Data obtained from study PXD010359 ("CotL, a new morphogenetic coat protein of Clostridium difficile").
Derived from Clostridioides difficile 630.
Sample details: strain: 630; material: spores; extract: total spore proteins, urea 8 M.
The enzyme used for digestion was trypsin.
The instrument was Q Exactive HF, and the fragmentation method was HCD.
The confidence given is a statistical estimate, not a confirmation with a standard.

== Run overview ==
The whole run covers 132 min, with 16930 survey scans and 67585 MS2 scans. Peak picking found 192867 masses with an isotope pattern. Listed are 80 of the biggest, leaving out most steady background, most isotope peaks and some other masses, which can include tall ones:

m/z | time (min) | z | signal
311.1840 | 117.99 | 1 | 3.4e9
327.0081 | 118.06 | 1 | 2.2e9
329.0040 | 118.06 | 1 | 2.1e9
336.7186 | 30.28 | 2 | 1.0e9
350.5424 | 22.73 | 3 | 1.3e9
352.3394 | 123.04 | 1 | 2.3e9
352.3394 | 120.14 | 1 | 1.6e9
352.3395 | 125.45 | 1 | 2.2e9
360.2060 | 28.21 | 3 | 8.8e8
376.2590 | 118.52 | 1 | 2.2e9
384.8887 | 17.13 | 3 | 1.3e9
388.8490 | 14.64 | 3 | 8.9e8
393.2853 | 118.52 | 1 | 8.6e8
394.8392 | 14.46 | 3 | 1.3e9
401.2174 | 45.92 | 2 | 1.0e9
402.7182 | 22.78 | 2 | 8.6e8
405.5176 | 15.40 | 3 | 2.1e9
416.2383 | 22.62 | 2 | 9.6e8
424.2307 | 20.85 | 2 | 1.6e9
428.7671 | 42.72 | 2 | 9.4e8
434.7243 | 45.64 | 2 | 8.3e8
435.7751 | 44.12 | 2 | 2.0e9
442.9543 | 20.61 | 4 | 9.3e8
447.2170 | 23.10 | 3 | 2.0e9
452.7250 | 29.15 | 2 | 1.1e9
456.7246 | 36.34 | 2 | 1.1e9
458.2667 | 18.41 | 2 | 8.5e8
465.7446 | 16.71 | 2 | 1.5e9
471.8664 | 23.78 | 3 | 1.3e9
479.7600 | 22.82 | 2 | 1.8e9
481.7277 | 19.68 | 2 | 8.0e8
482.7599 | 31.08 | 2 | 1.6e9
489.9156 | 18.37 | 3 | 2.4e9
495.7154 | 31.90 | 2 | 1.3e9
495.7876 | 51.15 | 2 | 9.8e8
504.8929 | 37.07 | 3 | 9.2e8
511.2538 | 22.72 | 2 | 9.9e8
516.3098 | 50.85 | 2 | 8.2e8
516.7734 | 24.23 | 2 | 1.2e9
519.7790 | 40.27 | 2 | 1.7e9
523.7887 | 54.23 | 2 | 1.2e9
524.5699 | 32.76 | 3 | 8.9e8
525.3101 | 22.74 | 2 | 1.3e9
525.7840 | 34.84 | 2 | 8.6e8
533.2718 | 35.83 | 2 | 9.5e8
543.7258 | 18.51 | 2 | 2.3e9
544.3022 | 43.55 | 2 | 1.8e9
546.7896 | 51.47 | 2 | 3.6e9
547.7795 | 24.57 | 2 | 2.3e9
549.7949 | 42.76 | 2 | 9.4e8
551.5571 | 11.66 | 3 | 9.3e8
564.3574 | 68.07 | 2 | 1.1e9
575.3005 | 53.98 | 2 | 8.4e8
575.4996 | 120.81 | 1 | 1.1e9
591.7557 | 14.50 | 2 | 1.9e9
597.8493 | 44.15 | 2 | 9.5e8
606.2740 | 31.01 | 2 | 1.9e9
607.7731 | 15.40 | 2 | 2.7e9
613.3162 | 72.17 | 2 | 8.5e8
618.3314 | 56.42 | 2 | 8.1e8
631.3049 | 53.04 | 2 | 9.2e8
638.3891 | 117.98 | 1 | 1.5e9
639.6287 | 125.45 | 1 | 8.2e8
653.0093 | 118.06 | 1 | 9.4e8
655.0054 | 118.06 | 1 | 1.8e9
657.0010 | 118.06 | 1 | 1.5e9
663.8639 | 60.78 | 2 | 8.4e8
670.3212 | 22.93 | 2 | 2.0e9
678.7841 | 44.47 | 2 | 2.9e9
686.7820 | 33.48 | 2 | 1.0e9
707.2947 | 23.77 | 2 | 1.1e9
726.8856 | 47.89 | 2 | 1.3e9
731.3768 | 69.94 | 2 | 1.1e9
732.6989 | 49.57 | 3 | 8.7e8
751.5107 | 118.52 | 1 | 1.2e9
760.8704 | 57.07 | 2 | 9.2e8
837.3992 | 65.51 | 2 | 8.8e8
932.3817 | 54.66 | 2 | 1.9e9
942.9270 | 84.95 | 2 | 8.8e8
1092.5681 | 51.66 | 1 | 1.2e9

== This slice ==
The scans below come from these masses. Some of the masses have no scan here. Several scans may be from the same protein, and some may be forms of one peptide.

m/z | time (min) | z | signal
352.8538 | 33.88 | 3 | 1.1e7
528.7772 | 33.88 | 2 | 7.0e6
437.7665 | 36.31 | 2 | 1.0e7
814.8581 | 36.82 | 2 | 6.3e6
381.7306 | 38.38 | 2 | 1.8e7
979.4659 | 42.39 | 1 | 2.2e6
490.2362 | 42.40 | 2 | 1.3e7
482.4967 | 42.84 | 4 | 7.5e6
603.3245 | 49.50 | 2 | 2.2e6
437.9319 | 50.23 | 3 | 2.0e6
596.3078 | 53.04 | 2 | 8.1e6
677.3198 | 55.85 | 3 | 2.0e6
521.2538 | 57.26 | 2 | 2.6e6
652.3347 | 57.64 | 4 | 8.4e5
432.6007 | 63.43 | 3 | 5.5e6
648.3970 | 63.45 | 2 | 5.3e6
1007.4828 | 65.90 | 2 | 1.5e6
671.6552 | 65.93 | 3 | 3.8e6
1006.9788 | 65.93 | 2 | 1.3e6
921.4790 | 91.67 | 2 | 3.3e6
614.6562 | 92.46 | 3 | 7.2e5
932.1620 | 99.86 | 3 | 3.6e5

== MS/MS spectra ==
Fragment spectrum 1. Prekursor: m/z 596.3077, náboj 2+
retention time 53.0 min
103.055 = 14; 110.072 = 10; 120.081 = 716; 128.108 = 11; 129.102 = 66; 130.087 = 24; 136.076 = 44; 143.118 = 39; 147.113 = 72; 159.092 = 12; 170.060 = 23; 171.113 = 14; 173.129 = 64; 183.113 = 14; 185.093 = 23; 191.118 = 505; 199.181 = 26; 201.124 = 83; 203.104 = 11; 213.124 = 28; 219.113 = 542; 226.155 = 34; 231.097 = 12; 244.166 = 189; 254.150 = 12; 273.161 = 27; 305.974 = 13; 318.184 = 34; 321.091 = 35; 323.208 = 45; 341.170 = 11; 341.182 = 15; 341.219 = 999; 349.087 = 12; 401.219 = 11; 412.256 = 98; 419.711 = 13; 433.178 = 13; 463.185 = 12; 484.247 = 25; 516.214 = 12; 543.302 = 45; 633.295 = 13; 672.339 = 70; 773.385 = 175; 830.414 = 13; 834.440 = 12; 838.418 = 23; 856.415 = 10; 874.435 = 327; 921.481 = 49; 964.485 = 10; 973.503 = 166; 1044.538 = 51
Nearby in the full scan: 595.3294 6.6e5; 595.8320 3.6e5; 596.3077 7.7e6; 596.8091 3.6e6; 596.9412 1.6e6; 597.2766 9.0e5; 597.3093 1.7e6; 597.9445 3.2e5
Labelled peaks:
147.11: y1
244.17: y2
341.22: y3
412.26: y4
543.30: y5
672.34: y6
773.39: y7
874.44: y8
973.50: y9
1044.54: y10
219.11: b2
318.18: b3
129.10: y1-H2O
130.09: y1-NH3
226.16: y2-H2O
323.21: y3-H2O
401.22: b4-H2O
191.12: a2
143.12: int. AV-CO
171.11: int. AV
173.13: int. VT-CO
183.11: int. VT-H2O
185.09: int. TT-H2O
201.12: int. VT
203.10: int. TT
231.10: int. TE
433.18: int. TEMA
463.19: int. TTEM
120.08: immonium F
Best candidate: FAVTTEMAPPK
Confidence in the match: 99%
Source protein: Methylenetetrahydrofolate reductase (metF, Q189R6)

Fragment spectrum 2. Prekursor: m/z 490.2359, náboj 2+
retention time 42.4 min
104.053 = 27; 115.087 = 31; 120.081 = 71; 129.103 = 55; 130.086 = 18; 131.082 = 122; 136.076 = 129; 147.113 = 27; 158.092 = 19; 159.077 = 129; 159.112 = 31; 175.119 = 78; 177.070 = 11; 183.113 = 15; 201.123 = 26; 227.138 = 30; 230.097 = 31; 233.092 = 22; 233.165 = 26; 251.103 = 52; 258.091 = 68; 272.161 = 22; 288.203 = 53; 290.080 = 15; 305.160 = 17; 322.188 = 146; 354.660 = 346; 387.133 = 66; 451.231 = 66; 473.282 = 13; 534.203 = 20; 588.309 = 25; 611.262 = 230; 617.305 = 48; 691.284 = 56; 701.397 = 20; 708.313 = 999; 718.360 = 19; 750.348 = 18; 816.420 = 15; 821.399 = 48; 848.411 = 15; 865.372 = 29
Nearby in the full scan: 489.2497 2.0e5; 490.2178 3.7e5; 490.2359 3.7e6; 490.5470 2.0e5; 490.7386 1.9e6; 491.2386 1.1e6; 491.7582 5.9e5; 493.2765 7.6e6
Labelled peaks:
175.12: y1
322.19: y2
451.23: y3
611.26: y4
708.31: y5
354.66: y5++
821.40: y6
159.08: b2
272.16: b3
158.09: y1-NH3
305.16: y2-NH3
691.28: y5-NH3
131.08: a2
230.10: int. PC[Carbamidomethyl]-CO
258.09: int. PC[Carbamidomethyl]
290.08: int. C[Carbamidomethyl]E
387.13: int. PC[Carbamidomethyl]E
534.20: int. PC[Carbamidomethyl]EF
120.08: immonium F
Best candidate: SAIPC[Carbamidomethyl]EFR
Confidence in the match: 99%
Source protein: Glutamine--tRNA ligase (glnS, Q188C8)

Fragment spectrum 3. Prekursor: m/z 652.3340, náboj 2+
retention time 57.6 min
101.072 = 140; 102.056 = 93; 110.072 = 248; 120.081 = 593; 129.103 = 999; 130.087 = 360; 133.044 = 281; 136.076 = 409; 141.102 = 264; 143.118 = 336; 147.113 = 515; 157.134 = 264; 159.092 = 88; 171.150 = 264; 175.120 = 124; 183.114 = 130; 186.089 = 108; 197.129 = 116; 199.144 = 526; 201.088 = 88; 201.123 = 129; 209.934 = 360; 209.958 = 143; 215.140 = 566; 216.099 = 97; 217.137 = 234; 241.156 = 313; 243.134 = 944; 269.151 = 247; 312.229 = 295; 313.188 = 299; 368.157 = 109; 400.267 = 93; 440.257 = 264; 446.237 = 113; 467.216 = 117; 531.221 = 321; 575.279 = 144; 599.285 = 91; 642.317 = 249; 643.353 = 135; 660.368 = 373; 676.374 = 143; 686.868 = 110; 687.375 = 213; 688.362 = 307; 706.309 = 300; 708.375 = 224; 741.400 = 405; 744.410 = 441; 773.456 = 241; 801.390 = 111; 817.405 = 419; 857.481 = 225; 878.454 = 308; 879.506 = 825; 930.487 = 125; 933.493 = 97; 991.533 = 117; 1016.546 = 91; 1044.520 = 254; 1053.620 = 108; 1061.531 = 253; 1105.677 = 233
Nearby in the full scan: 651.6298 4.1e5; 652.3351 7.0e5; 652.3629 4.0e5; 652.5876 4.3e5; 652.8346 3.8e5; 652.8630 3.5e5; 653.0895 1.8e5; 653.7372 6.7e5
Labelled peaks:
147.11: y1
446.24: y4
575.28: y5
688.36: y6
817.41: y7
930.49: y8
1061.53: y9
243.13: b2
129.10: y1-H2O
130.09: y1-NH3
201.12: y2-NH3
215.14: a2
102.06: immonium E
Best candidate: IEMLEIENNAK
Confidence in the match: 98%
Source protein: Glutamine--tRNA ligase (glnS, Q188C8)

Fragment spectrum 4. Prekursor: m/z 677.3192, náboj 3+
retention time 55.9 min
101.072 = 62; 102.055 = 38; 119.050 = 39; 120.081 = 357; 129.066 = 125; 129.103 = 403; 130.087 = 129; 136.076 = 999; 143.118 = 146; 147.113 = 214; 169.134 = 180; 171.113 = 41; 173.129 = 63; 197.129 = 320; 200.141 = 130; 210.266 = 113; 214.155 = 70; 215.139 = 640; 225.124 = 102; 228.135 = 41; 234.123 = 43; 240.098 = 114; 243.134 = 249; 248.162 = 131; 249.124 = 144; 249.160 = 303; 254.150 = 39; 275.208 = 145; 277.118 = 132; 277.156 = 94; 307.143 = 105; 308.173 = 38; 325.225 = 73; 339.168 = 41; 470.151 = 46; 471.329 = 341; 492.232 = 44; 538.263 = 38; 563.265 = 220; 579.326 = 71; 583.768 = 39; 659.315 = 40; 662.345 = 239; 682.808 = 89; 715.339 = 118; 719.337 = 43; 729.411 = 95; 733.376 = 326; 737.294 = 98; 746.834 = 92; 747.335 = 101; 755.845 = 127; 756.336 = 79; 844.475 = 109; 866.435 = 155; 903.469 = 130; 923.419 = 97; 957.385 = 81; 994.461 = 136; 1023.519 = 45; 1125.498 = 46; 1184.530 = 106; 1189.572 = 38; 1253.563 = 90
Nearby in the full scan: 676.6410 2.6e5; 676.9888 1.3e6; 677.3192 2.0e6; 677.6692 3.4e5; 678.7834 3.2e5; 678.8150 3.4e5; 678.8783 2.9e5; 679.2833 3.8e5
Labelled peaks:
147.11: y1
275.21: y2
471.33: y4
729.41: y6
1023.52: y8
1253.56: y10
755.85: y12++
243.13: b2
129.10: y1-H2O
130.09: y1-NH3
1189.57: y10-CH4SO
682.81: y11-NH3++
746.83: y12-H2O++
747.34: y12-NH3++
225.12: b2-H2O
102.06: a1
215.14: a2
169.13: int. PV-CO
197.13: int. PV
249.16: int. LY-CO
277.16: int. LY
325.23: int. PVK
101.07: immonium Q
120.08: immonium F
136.08: immonium Y
Best candidate: ELYIEQDDFM[Oxidation]EEPVKK isolated at M+1
Confidence in the match: 90%
Source protein: Glutamine--tRNA ligase (glnS, Q188C8)

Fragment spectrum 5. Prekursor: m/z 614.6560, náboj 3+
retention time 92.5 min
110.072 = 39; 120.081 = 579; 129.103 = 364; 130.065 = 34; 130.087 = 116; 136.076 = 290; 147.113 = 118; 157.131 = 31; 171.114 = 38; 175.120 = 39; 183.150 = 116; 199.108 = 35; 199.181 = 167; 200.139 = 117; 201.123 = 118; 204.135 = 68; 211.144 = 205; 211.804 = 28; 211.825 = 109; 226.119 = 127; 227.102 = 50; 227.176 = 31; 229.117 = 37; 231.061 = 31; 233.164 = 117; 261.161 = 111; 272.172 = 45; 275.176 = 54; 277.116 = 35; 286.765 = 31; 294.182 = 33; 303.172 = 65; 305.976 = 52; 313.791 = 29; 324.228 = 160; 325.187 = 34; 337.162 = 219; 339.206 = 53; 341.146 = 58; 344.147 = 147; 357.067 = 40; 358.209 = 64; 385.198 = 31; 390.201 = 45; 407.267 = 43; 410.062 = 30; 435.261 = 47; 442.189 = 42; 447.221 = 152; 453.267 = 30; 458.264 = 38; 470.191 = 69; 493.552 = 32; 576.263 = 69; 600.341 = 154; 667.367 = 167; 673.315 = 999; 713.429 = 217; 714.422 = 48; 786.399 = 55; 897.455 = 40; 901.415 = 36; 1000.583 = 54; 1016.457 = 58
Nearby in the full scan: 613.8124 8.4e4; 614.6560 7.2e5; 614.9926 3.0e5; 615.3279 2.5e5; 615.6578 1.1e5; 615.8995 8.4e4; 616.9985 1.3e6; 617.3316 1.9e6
Labelled peaks:
147.11: y1
204.14: y2
447.22: y4
576.26: y5
673.32: y6
337.16: y6++
786.40: y7
901.42: y8
1016.46: y9
261.16: b2
390.20: b3
600.34: b5
713.43: b6
129.10: y1-H2O
130.09: y1-NH3
233.16: a2
183.15: int. PL-CO
199.11: int. EP-CO
199.18: int. LI-CO
201.12: int. LD-CO
211.14: int. PL
227.10: int. EP
227.18: int. LI
229.12: int. LD
231.06: int. DD
324.23: int. PLI
341.15: int. PEN
344.15: int. LDD
470.19: int. PENE
667.37: int. PLILDD
120.08: immonium F
Best candidate: LFEPLILDDIPENEGK
Confidence in the match: 50%
Lower-ranked matches: LFEPLILDDLPENEGK [50%]
Mass alone cannot separate the I and L versions.
Source protein: Glutamine--tRNA ligase (glnS, Q188C8)

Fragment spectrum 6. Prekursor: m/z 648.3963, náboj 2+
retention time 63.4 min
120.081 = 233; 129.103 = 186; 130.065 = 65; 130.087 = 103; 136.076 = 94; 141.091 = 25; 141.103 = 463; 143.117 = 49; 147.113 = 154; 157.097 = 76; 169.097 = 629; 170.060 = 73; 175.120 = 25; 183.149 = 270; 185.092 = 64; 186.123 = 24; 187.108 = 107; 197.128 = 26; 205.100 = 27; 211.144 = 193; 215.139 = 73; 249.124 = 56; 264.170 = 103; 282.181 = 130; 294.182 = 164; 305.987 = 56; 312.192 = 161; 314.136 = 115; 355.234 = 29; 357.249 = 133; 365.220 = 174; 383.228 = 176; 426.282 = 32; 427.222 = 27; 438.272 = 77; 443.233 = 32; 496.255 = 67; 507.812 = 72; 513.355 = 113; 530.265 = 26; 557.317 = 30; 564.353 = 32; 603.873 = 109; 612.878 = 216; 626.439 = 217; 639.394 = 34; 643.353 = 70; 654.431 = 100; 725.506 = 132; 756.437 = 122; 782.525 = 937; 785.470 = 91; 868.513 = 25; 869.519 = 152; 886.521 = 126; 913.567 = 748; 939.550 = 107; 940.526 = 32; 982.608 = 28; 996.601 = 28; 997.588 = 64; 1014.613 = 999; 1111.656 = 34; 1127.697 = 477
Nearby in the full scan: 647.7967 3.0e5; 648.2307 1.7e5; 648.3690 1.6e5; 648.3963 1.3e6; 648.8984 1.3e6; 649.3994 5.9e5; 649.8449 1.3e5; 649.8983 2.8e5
Labelled peaks:
147.11: y1
357.25: y3
513.36: y4
626.44: y5
725.51: y6
782.53: y7
913.57: y8
1014.61: y9
507.81: y9++
1127.70: y10
564.35: y10++
612.88: y11++
169.10: b2
282.18: b3
383.23: b4
939.55: b9
129.10: y1-H2O
130.09: y1-NH3
996.60: y9-H2O
997.59: y9-NH3
603.87: y11-H2O++
264.17: b3-H2O
365.22: b4-H2O
496.26: b5-H2O
141.10: a2
355.23: a4
639.39: prec-H2O++
157.10: int. GV
183.15: int. PL-CO
197.13: int. LT-H2O
211.14: int. PL
215.14: int. LT
294.18: int. PLT-H2O
312.19: int. PLT
426.28: int. GVLR
443.23: int. PLTM
Best candidate: APLTMGVLRPLK
Confidence in the match: 99%
Source protein: Glutamine--tRNA ligase (glnS, Q188C8)

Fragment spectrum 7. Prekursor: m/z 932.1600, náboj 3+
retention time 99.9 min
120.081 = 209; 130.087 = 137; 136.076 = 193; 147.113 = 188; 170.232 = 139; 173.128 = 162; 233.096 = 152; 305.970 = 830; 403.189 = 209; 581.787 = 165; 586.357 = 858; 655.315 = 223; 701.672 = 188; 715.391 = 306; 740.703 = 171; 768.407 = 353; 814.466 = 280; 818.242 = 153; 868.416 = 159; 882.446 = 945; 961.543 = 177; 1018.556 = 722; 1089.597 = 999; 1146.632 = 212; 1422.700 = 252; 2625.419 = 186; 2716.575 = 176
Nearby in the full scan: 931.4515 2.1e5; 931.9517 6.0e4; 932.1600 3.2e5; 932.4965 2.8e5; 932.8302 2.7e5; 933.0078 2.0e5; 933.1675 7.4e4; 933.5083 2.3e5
Labelled peaks:
147.11: y1
586.36: y5
715.39: y6
814.47: y7
961.54: y8
1018.56: y9
1146.63: y10
655.32: b5
768.41: b6
882.45: b7
1422.70: b12
130.09: y1-NH3
581.79: b10-H2O++
120.08: immonium F
Best candidate: HFLEQINPNSLEILQGFVEPTQIK
Confidence in the match: 90%
Source protein: Glutamine--tRNA ligase (glnS, Q188C8)

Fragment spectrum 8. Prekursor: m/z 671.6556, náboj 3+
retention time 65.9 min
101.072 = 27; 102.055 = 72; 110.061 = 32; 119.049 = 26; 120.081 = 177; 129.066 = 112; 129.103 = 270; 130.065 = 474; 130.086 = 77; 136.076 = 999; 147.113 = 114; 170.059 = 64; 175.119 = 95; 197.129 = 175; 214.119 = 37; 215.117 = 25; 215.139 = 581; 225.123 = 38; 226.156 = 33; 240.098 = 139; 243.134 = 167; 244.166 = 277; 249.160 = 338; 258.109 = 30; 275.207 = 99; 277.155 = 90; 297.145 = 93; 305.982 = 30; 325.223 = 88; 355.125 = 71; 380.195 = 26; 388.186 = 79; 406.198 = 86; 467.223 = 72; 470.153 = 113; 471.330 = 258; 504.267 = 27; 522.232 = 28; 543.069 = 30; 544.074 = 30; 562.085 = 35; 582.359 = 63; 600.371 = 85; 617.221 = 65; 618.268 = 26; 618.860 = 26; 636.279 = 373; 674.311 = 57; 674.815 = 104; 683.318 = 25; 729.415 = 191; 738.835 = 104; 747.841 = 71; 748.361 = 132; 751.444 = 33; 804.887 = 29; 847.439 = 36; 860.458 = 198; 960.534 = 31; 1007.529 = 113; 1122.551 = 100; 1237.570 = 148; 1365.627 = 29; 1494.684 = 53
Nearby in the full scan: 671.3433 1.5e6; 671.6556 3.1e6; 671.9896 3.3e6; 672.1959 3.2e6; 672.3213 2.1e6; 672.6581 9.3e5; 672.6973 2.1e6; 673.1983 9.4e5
Labelled peaks:
147.11: y1
275.21: y2
471.33: y4
600.37: y5
729.42: y6
860.46: y7
1007.53: y8
504.27: y8++
1122.55: y9
1237.57: y10
1365.63: y11
683.32: y11++
1494.68: y12
747.84: y12++
243.13: b2
406.20: b3
129.10: y1-H2O
130.09: y1-NH3
582.36: y5-H2O
674.31: y11-H2O++
674.82: y11-NH3++
738.84: y12-H2O++
225.12: b2-H2O
388.19: b3-H2O
102.06: a1
215.14: a2
197.13: int. PV
240.10: int. EQ-H2O
249.16: int. LY-CO
258.11: int. EQ
277.16: int. LY
325.22: int. PVK
101.07: immonium Q
120.08: immonium F
136.08: immonium Y
Best candidate: ELYIEQDDFMEEPVKK
Confidence in the match: 99%
Source protein: Glutamine--tRNA ligase (glnS, Q188C8)

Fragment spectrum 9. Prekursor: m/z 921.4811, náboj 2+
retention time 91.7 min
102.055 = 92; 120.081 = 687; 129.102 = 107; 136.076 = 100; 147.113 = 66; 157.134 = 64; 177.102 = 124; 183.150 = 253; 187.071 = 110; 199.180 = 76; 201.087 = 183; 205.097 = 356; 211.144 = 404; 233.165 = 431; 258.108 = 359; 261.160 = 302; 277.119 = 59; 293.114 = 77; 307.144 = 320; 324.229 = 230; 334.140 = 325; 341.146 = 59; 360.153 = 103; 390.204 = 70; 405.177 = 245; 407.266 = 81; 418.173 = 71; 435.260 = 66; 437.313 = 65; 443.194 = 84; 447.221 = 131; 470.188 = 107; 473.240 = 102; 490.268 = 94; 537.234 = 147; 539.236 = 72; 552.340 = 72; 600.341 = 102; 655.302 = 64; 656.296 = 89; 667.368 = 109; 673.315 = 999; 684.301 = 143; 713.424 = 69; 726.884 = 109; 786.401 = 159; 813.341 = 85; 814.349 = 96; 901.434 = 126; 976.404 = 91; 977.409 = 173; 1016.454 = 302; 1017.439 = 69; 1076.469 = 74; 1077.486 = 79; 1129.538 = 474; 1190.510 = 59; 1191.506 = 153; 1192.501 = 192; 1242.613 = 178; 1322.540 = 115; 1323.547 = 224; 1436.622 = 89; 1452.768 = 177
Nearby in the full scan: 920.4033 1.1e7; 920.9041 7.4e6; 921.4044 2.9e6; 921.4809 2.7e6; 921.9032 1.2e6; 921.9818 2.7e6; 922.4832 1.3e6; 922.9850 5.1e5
Labelled peaks:
147.11: y1
447.22: y4
673.32: y6
786.40: y7
901.43: y8
1016.45: y9
1129.54: y10
1242.61: y11
1452.77: y13
726.88: y13++
261.16: b2
390.20: b3
600.34: b5
713.42: b6
129.10: y1-H2O
655.30: y6-H2O
656.30: y6-NH3
233.17: a2
183.15: int. PL-CO
187.07: int. EG
211.14: int. PL
277.12: int. FE
324.23: int. PLI
341.15: int. PEN
437.31: int. PLIL
470.19: int. PENE
552.34: int. PLILD
667.37: int. PLILDD
102.06: immonium E
120.08: immonium F
Best candidate: LFEPLILDDIPENEGK
Confidence in the match: 50%
Lower-ranked matches: LFEPLILDDLPENEGK [50%]
Mass alone cannot separate the I and L versions.
Source protein: Glutamine--tRNA ligase (glnS, Q188C8)
Another precursor seems to contribute: FGEALMDVYEFTEC[Carbamidomethyl]K, charge 2, m/z 919.90; its peaks: b2 205.10, y2 307.14, b3 334.14, b4 405.18, y4 537.23, y5 684.30, y6 813.34, y7 976.40, y9 1190.51

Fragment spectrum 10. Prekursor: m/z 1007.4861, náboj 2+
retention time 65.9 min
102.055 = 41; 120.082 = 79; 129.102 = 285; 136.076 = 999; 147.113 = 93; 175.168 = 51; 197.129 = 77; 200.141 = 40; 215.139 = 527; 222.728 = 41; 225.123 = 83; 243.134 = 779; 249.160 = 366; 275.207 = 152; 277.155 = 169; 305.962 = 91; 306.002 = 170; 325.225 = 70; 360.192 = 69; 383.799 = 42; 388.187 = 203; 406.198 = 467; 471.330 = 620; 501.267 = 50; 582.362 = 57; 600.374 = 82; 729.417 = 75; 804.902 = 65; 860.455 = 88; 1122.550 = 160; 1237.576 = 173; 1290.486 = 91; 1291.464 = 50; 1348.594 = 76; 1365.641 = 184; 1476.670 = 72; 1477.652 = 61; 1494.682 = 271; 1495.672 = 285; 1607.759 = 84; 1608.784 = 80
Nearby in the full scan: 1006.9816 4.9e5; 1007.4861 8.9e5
Labelled peaks:
147.11: y1
275.21: y2
471.33: y4
600.37: y5
729.42: y6
860.46: y7
1122.55: y9
1237.58: y10
1365.64: y11
1494.68: y12
1607.76: y13
243.13: b2
406.20: b3
129.10: y1-H2O
582.36: y5-H2O
1348.59: y11-NH3
1476.67: y12-H2O
1477.65: y12-NH3
225.12: b2-H2O
388.19: b3-H2O
501.27: b4-H2O
102.06: a1
215.14: a2
197.13: int. PV
249.16: int. LY-CO
277.16: int. LY
325.23: int. PVK
120.08: immonium F
136.08: immonium Y
Best candidate: ELYIEQDDFMEEPVKK isolated at M+1
Confidence in the match: 99%
Source protein: Glutamine--tRNA ligase (glnS, Q188C8)

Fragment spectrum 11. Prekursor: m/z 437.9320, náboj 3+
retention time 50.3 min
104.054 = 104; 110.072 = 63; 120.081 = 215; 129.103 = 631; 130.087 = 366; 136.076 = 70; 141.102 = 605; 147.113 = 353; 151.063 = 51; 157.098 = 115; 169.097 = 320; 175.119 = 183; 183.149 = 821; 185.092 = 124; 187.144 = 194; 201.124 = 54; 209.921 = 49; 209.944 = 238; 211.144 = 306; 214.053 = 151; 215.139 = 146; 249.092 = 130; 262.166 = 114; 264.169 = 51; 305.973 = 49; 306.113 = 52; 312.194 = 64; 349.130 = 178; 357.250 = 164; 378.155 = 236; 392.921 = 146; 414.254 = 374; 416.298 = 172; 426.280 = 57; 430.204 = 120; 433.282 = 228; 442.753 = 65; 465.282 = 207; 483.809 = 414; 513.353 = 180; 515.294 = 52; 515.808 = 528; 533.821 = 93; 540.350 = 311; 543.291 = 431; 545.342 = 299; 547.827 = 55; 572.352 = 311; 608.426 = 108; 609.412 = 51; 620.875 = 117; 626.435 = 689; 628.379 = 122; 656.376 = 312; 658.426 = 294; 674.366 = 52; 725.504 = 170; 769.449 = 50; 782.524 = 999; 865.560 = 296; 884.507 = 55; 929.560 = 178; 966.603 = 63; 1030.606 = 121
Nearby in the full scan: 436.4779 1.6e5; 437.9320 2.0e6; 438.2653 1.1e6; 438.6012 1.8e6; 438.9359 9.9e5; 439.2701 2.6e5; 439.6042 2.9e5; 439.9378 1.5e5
Against scan 6, this peptide measures about 16.00 Da heavier. The peaks in common include scan 6's b2, y1, y3, y4, y5, y6 and y7. Moved by the same mass, divided by the ion's charge: scan 6's y8 to 929.56, y9 to 1030.61, y9++ to 515.81, y10++ to 572.35, y11++ to 620.88.
Labelled peaks:
147.11: y1
357.25: y3
513.35: y4
626.44: y5
725.50: y6
782.52: y7
929.56: y8
465.28: y8++
1030.61: y9
515.81: y9++
572.35: y10++
620.88: y11++
414.25: y11+++
169.10: b2
129.10: y1-H2O
130.09: y1-NH3
609.41: y5-NH3
865.56: y8-CH4SO
433.28: y8-CH4SO++
483.81: y9-CH4SO++
540.35: y10-CH4SO++
264.17: b3-H2O
141.10: a2
306.11: int. TM[Oxidation]G
312.19: int. PLT
426.28: int. GVLR
104.05: immonium M
Best candidate: APLTM[Oxidation]GVLRPLK
Confidence in the match: 99%
Source protein: Glutamine--tRNA ligase (glnS, Q188C8)

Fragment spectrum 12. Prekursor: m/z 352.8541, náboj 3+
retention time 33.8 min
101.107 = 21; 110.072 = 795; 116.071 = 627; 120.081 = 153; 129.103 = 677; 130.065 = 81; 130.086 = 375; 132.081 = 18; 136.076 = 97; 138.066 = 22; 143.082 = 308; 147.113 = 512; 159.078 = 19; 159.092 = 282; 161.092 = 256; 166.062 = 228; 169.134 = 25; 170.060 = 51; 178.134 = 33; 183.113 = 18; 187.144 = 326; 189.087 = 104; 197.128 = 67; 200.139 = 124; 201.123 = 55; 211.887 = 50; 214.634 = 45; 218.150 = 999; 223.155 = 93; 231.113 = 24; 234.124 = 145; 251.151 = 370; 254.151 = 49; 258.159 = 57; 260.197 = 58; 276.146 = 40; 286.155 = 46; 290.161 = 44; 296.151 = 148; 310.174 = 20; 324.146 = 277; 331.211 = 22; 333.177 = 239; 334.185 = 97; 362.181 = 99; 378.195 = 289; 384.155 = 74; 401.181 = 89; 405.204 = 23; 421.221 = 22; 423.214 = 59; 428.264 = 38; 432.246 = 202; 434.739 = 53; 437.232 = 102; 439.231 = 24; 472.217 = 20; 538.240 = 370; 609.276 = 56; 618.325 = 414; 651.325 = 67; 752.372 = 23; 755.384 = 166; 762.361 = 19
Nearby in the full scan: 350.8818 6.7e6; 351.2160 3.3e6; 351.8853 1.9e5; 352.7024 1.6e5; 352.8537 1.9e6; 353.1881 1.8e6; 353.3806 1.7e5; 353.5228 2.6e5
Labelled peaks:
147.11: y1
218.15: y2
333.18: y3
432.25: y4
618.33: y5
755.38: y6
378.20: y6++
434.74: y7++
290.16: y7+++
189.09: b2
439.23: b4
129.10: y1-H2O
130.09: y1-NH3
200.14: y2-H2O
201.12: y2-NH3
421.22: b4-H2O
161.09: a2
223.16: int. IH-CO
251.15: int. IH
258.16: int. WV-CO
286.16: int. WV
296.15: int. HW-CO
324.15: int. HW
401.18: int. WVD
423.21: int. HWV
437.23: int. IHW
472.22: int. WVDA
538.24: int. HWVD
101.11: immonium K
110.07: immonium H
159.09: immonium W
Best candidate: STIHWVDAK
Confidence in the match: 99%
Source protein: Glutamine--tRNA ligase (glnS, Q188C8)

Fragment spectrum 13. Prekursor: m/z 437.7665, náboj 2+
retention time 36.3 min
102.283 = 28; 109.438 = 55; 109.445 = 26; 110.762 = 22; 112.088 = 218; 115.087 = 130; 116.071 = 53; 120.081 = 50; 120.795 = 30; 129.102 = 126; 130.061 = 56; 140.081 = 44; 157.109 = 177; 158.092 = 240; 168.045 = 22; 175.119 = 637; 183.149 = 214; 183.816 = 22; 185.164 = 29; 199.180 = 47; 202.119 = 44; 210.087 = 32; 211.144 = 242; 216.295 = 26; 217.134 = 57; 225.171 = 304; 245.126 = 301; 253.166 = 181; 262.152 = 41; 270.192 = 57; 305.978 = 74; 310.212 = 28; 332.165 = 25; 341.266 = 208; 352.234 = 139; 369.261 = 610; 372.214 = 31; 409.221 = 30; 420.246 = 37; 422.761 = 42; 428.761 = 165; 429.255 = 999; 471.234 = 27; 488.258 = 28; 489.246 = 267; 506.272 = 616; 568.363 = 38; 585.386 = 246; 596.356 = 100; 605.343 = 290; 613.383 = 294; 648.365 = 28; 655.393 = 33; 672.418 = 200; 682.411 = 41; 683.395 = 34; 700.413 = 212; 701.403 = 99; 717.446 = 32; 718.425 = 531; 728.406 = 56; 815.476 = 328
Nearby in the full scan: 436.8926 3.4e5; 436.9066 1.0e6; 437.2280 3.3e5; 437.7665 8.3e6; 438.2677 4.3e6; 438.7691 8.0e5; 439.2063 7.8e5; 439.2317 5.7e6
Labelled peaks:
175.12: y1
262.15: y2
409.22: y3
506.27: y4
605.34: y5
718.43: y6
270.19: b2
369.26: b3
613.38: b5
700.41: b6
157.11: y1-H2O
158.09: y1-NH3
245.13: y2-NH3
488.26: y4-H2O
489.25: y4-NH3
701.40: y6-NH3
253.17: b2-NH3
352.23: b3-NH3
596.36: b5-NH3
682.41: b6-H2O
683.40: b6-NH3
341.27: a3
585.39: a5
672.42: a6
428.76: prec-H2O++
429.26: prec-NH3++
310.21: int. LVP
112.09: immonium R-NH3
120.08: immonium F
Best candidate: RLVPFSR
Confidence in the match: 99%
Source protein: Glutamine--tRNA ligase (glnS, Q188C8)

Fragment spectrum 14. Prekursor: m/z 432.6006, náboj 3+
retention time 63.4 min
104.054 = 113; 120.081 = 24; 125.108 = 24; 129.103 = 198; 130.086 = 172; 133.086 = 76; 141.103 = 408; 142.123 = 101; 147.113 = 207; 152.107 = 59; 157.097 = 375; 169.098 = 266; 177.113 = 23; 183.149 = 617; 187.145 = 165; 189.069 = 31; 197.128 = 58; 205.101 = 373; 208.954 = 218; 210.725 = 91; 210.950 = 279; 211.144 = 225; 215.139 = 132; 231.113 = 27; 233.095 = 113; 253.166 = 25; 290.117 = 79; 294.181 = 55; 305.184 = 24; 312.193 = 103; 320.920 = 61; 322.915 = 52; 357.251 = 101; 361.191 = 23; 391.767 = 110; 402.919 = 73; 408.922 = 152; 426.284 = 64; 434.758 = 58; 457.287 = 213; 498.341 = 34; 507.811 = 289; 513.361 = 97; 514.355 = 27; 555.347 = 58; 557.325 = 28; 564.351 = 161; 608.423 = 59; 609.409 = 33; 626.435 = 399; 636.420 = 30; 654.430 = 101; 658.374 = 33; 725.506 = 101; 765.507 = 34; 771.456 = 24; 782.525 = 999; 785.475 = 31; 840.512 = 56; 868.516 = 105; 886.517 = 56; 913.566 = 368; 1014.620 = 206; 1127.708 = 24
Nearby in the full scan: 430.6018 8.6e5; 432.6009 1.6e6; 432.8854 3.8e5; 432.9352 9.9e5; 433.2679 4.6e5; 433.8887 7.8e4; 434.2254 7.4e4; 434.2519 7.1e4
Same neutral mass as scan 6, in a different charge state and at about the same time. The peaks in common include that scan's y5, y6, y7, y8, y9, y9++, y10 and y10++.
Labelled peaks:
147.11: y1
357.25: y3
626.44: y5
725.51: y6
782.53: y7
391.77: y7++
913.57: y8
457.29: y8++
1014.62: y9
507.81: y9++
1127.71: y10
564.35: y10++
408.92: y11+++
169.10: b2
129.10: y1-H2O
130.09: y1-NH3
609.41: y5-NH3
765.51: y7-NH3
555.35: y10-H2O++
141.10: a2
157.10: int. GV
183.15: int. PL-CO
187.15: int. LT-CO
189.07: int. MG
197.13: int. LT-H2O
205.10: int. TM-CO
211.14: int. PL
215.14: int. LT
233.10: int. TM
290.12: int. TMG
294.18: int. PLT-H2O
312.19: int. PLT
426.28: int. GVLR
104.05: immonium M
Best candidate: APLTMGVLRPLK
Confidence in the match: 99%
Source protein: Glutamine--tRNA ligase (glnS, Q188C8)

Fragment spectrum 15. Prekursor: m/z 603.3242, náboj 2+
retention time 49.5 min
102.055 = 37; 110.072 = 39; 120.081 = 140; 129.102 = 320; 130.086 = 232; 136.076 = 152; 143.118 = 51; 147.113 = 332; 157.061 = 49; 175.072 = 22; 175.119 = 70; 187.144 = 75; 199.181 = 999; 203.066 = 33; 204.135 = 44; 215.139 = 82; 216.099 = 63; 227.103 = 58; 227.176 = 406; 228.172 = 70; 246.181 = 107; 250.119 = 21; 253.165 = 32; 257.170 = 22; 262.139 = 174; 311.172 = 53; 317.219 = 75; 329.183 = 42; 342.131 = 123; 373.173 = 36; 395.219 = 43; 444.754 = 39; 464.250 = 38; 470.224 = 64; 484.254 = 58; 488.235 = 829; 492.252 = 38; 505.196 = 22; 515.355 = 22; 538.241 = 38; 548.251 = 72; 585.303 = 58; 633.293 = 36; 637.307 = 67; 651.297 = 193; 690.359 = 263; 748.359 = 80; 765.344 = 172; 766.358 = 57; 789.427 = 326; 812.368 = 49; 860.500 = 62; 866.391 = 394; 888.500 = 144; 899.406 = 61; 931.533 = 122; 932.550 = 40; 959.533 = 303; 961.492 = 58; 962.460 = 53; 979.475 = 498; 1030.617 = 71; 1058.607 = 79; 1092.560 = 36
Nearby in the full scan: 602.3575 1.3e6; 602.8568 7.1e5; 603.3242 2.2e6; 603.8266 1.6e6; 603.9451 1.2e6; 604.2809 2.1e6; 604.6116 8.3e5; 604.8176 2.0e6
Labelled peaks:
147.11: y1
262.14: y2
488.24: y4
651.30: y5
765.34: y6
866.39: y7
979.48: y8
1092.56: y9
227.18: b2
129.10: y1-H2O
130.09: y1-NH3
373.17: y3-H2O
470.22: y4-H2O
633.29: y5-H2O
199.18: a2
187.14: int. IT-CO
215.14: int. IT
216.10: int. TN
227.10: int. PE
311.17: int. ITN-H2O
329.18: int. ITN
342.13: int. PED
505.20: int. YPED
102.06: immonium E
136.08: immonium Y
Best candidate: LIITNYPEDK
Confidence in the match: 99%
Source protein: Glutamine--tRNA ligase (glnS, Q188C8)
Another precursor seems to contribute: LRGTFDVVAVK, charge 2, m/z 602.86; its peaks: y2 246.18, y3 317.22, y5 515.36, b6 690.36, b7 789.43, b8 888.50, b9 959.53, b10 1058.61

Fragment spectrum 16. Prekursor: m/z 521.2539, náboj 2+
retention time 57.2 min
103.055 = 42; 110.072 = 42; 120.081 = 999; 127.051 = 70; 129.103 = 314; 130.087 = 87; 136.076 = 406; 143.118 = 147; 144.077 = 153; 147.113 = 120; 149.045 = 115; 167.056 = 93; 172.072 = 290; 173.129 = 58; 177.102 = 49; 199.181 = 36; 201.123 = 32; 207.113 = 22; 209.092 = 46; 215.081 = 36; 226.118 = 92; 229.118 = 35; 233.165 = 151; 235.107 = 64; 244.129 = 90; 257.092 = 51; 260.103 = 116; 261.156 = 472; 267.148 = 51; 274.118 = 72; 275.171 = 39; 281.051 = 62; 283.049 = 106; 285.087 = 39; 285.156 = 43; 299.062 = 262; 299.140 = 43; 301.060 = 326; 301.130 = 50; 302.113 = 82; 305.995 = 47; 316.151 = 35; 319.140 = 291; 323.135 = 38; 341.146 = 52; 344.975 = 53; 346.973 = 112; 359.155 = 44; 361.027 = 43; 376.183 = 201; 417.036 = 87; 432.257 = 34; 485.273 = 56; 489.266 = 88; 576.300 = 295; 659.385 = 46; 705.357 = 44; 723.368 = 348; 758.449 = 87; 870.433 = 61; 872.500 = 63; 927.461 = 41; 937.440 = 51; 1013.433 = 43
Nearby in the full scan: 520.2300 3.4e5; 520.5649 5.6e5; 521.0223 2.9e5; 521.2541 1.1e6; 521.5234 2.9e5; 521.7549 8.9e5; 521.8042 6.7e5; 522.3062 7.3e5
Labelled peaks:
147.11: y1
261.16: y2
376.18: y3
489.27: y4
576.30: y5
723.37: y6
870.43: y7
927.46: y8
172.07: b2
319.14: b3
129.10: y1-H2O
130.09: y1-NH3
244.13: y2-NH3
359.16: y3-NH3
705.36: y6-H2O
301.13: b3-H2O
302.11: b3-NH3
144.08: a2
173.13: int. SI-CO
201.12: int. SI
207.11: int. FS-CO
229.12: int. ID
235.11: int. FS
316.15: int. SID
120.08: immonium F
Best candidate: NGFFSIDNK
Confidence in the match: 99%
Source protein: Glutamine--tRNA ligase (glnS, Q188C8)

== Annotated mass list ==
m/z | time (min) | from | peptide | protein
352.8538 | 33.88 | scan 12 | STIHWVDAK | glnS
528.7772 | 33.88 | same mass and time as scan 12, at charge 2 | STIHWVDAK | glnS
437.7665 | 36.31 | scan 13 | RLVPFSR | glnS
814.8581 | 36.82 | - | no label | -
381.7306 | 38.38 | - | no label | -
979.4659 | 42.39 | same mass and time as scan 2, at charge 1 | SAIPC[Carbamidomethyl]EFR | glnS
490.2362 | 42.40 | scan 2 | SAIPC[Carbamidomethyl]EFR | glnS
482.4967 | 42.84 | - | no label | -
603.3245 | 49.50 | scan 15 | LIITNYPEDK | glnS
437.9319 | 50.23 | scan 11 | APLTM[Oxidation]GVLRPLK | glnS
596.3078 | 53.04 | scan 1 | FAVTTEMAPPK | metF
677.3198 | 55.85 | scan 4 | ELYIEQDDFM[Oxidation]EEPVKK isolated at M+1 | glnS
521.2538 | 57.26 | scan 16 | NGFFSIDNK | glnS
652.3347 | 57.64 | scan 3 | IEMLEIENNAK | glnS
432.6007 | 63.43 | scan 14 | APLTMGVLRPLK | glnS
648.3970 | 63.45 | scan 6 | APLTMGVLRPLK | glnS
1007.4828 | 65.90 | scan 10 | ELYIEQDDFMEEPVKK isolated at M+1 | glnS
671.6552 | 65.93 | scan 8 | ELYIEQDDFMEEPVKK | glnS
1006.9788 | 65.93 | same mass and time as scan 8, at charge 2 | ELYIEQDDFMEEPVKK | glnS
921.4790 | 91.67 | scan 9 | LFEPLILDDIPENEGK (I or L uncertain) | glnS
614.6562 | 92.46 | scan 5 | LFEPLILDDIPENEGK (I or L uncertain) | glnS
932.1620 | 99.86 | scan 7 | HFLEQINPNSLEILQGFVEPTQIK | glnS

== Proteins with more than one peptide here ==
- Scans 2, 3, 4, 5, 6, 7, 8, 9, 10, 11, 12, 13, 14, 15 and 16: 10 peptides of Glutamine--tRNA ligase (glnS, Q188C8). These scans cover residues 338-370, 377-399, 454-510 and 523-531 of its 554 residues.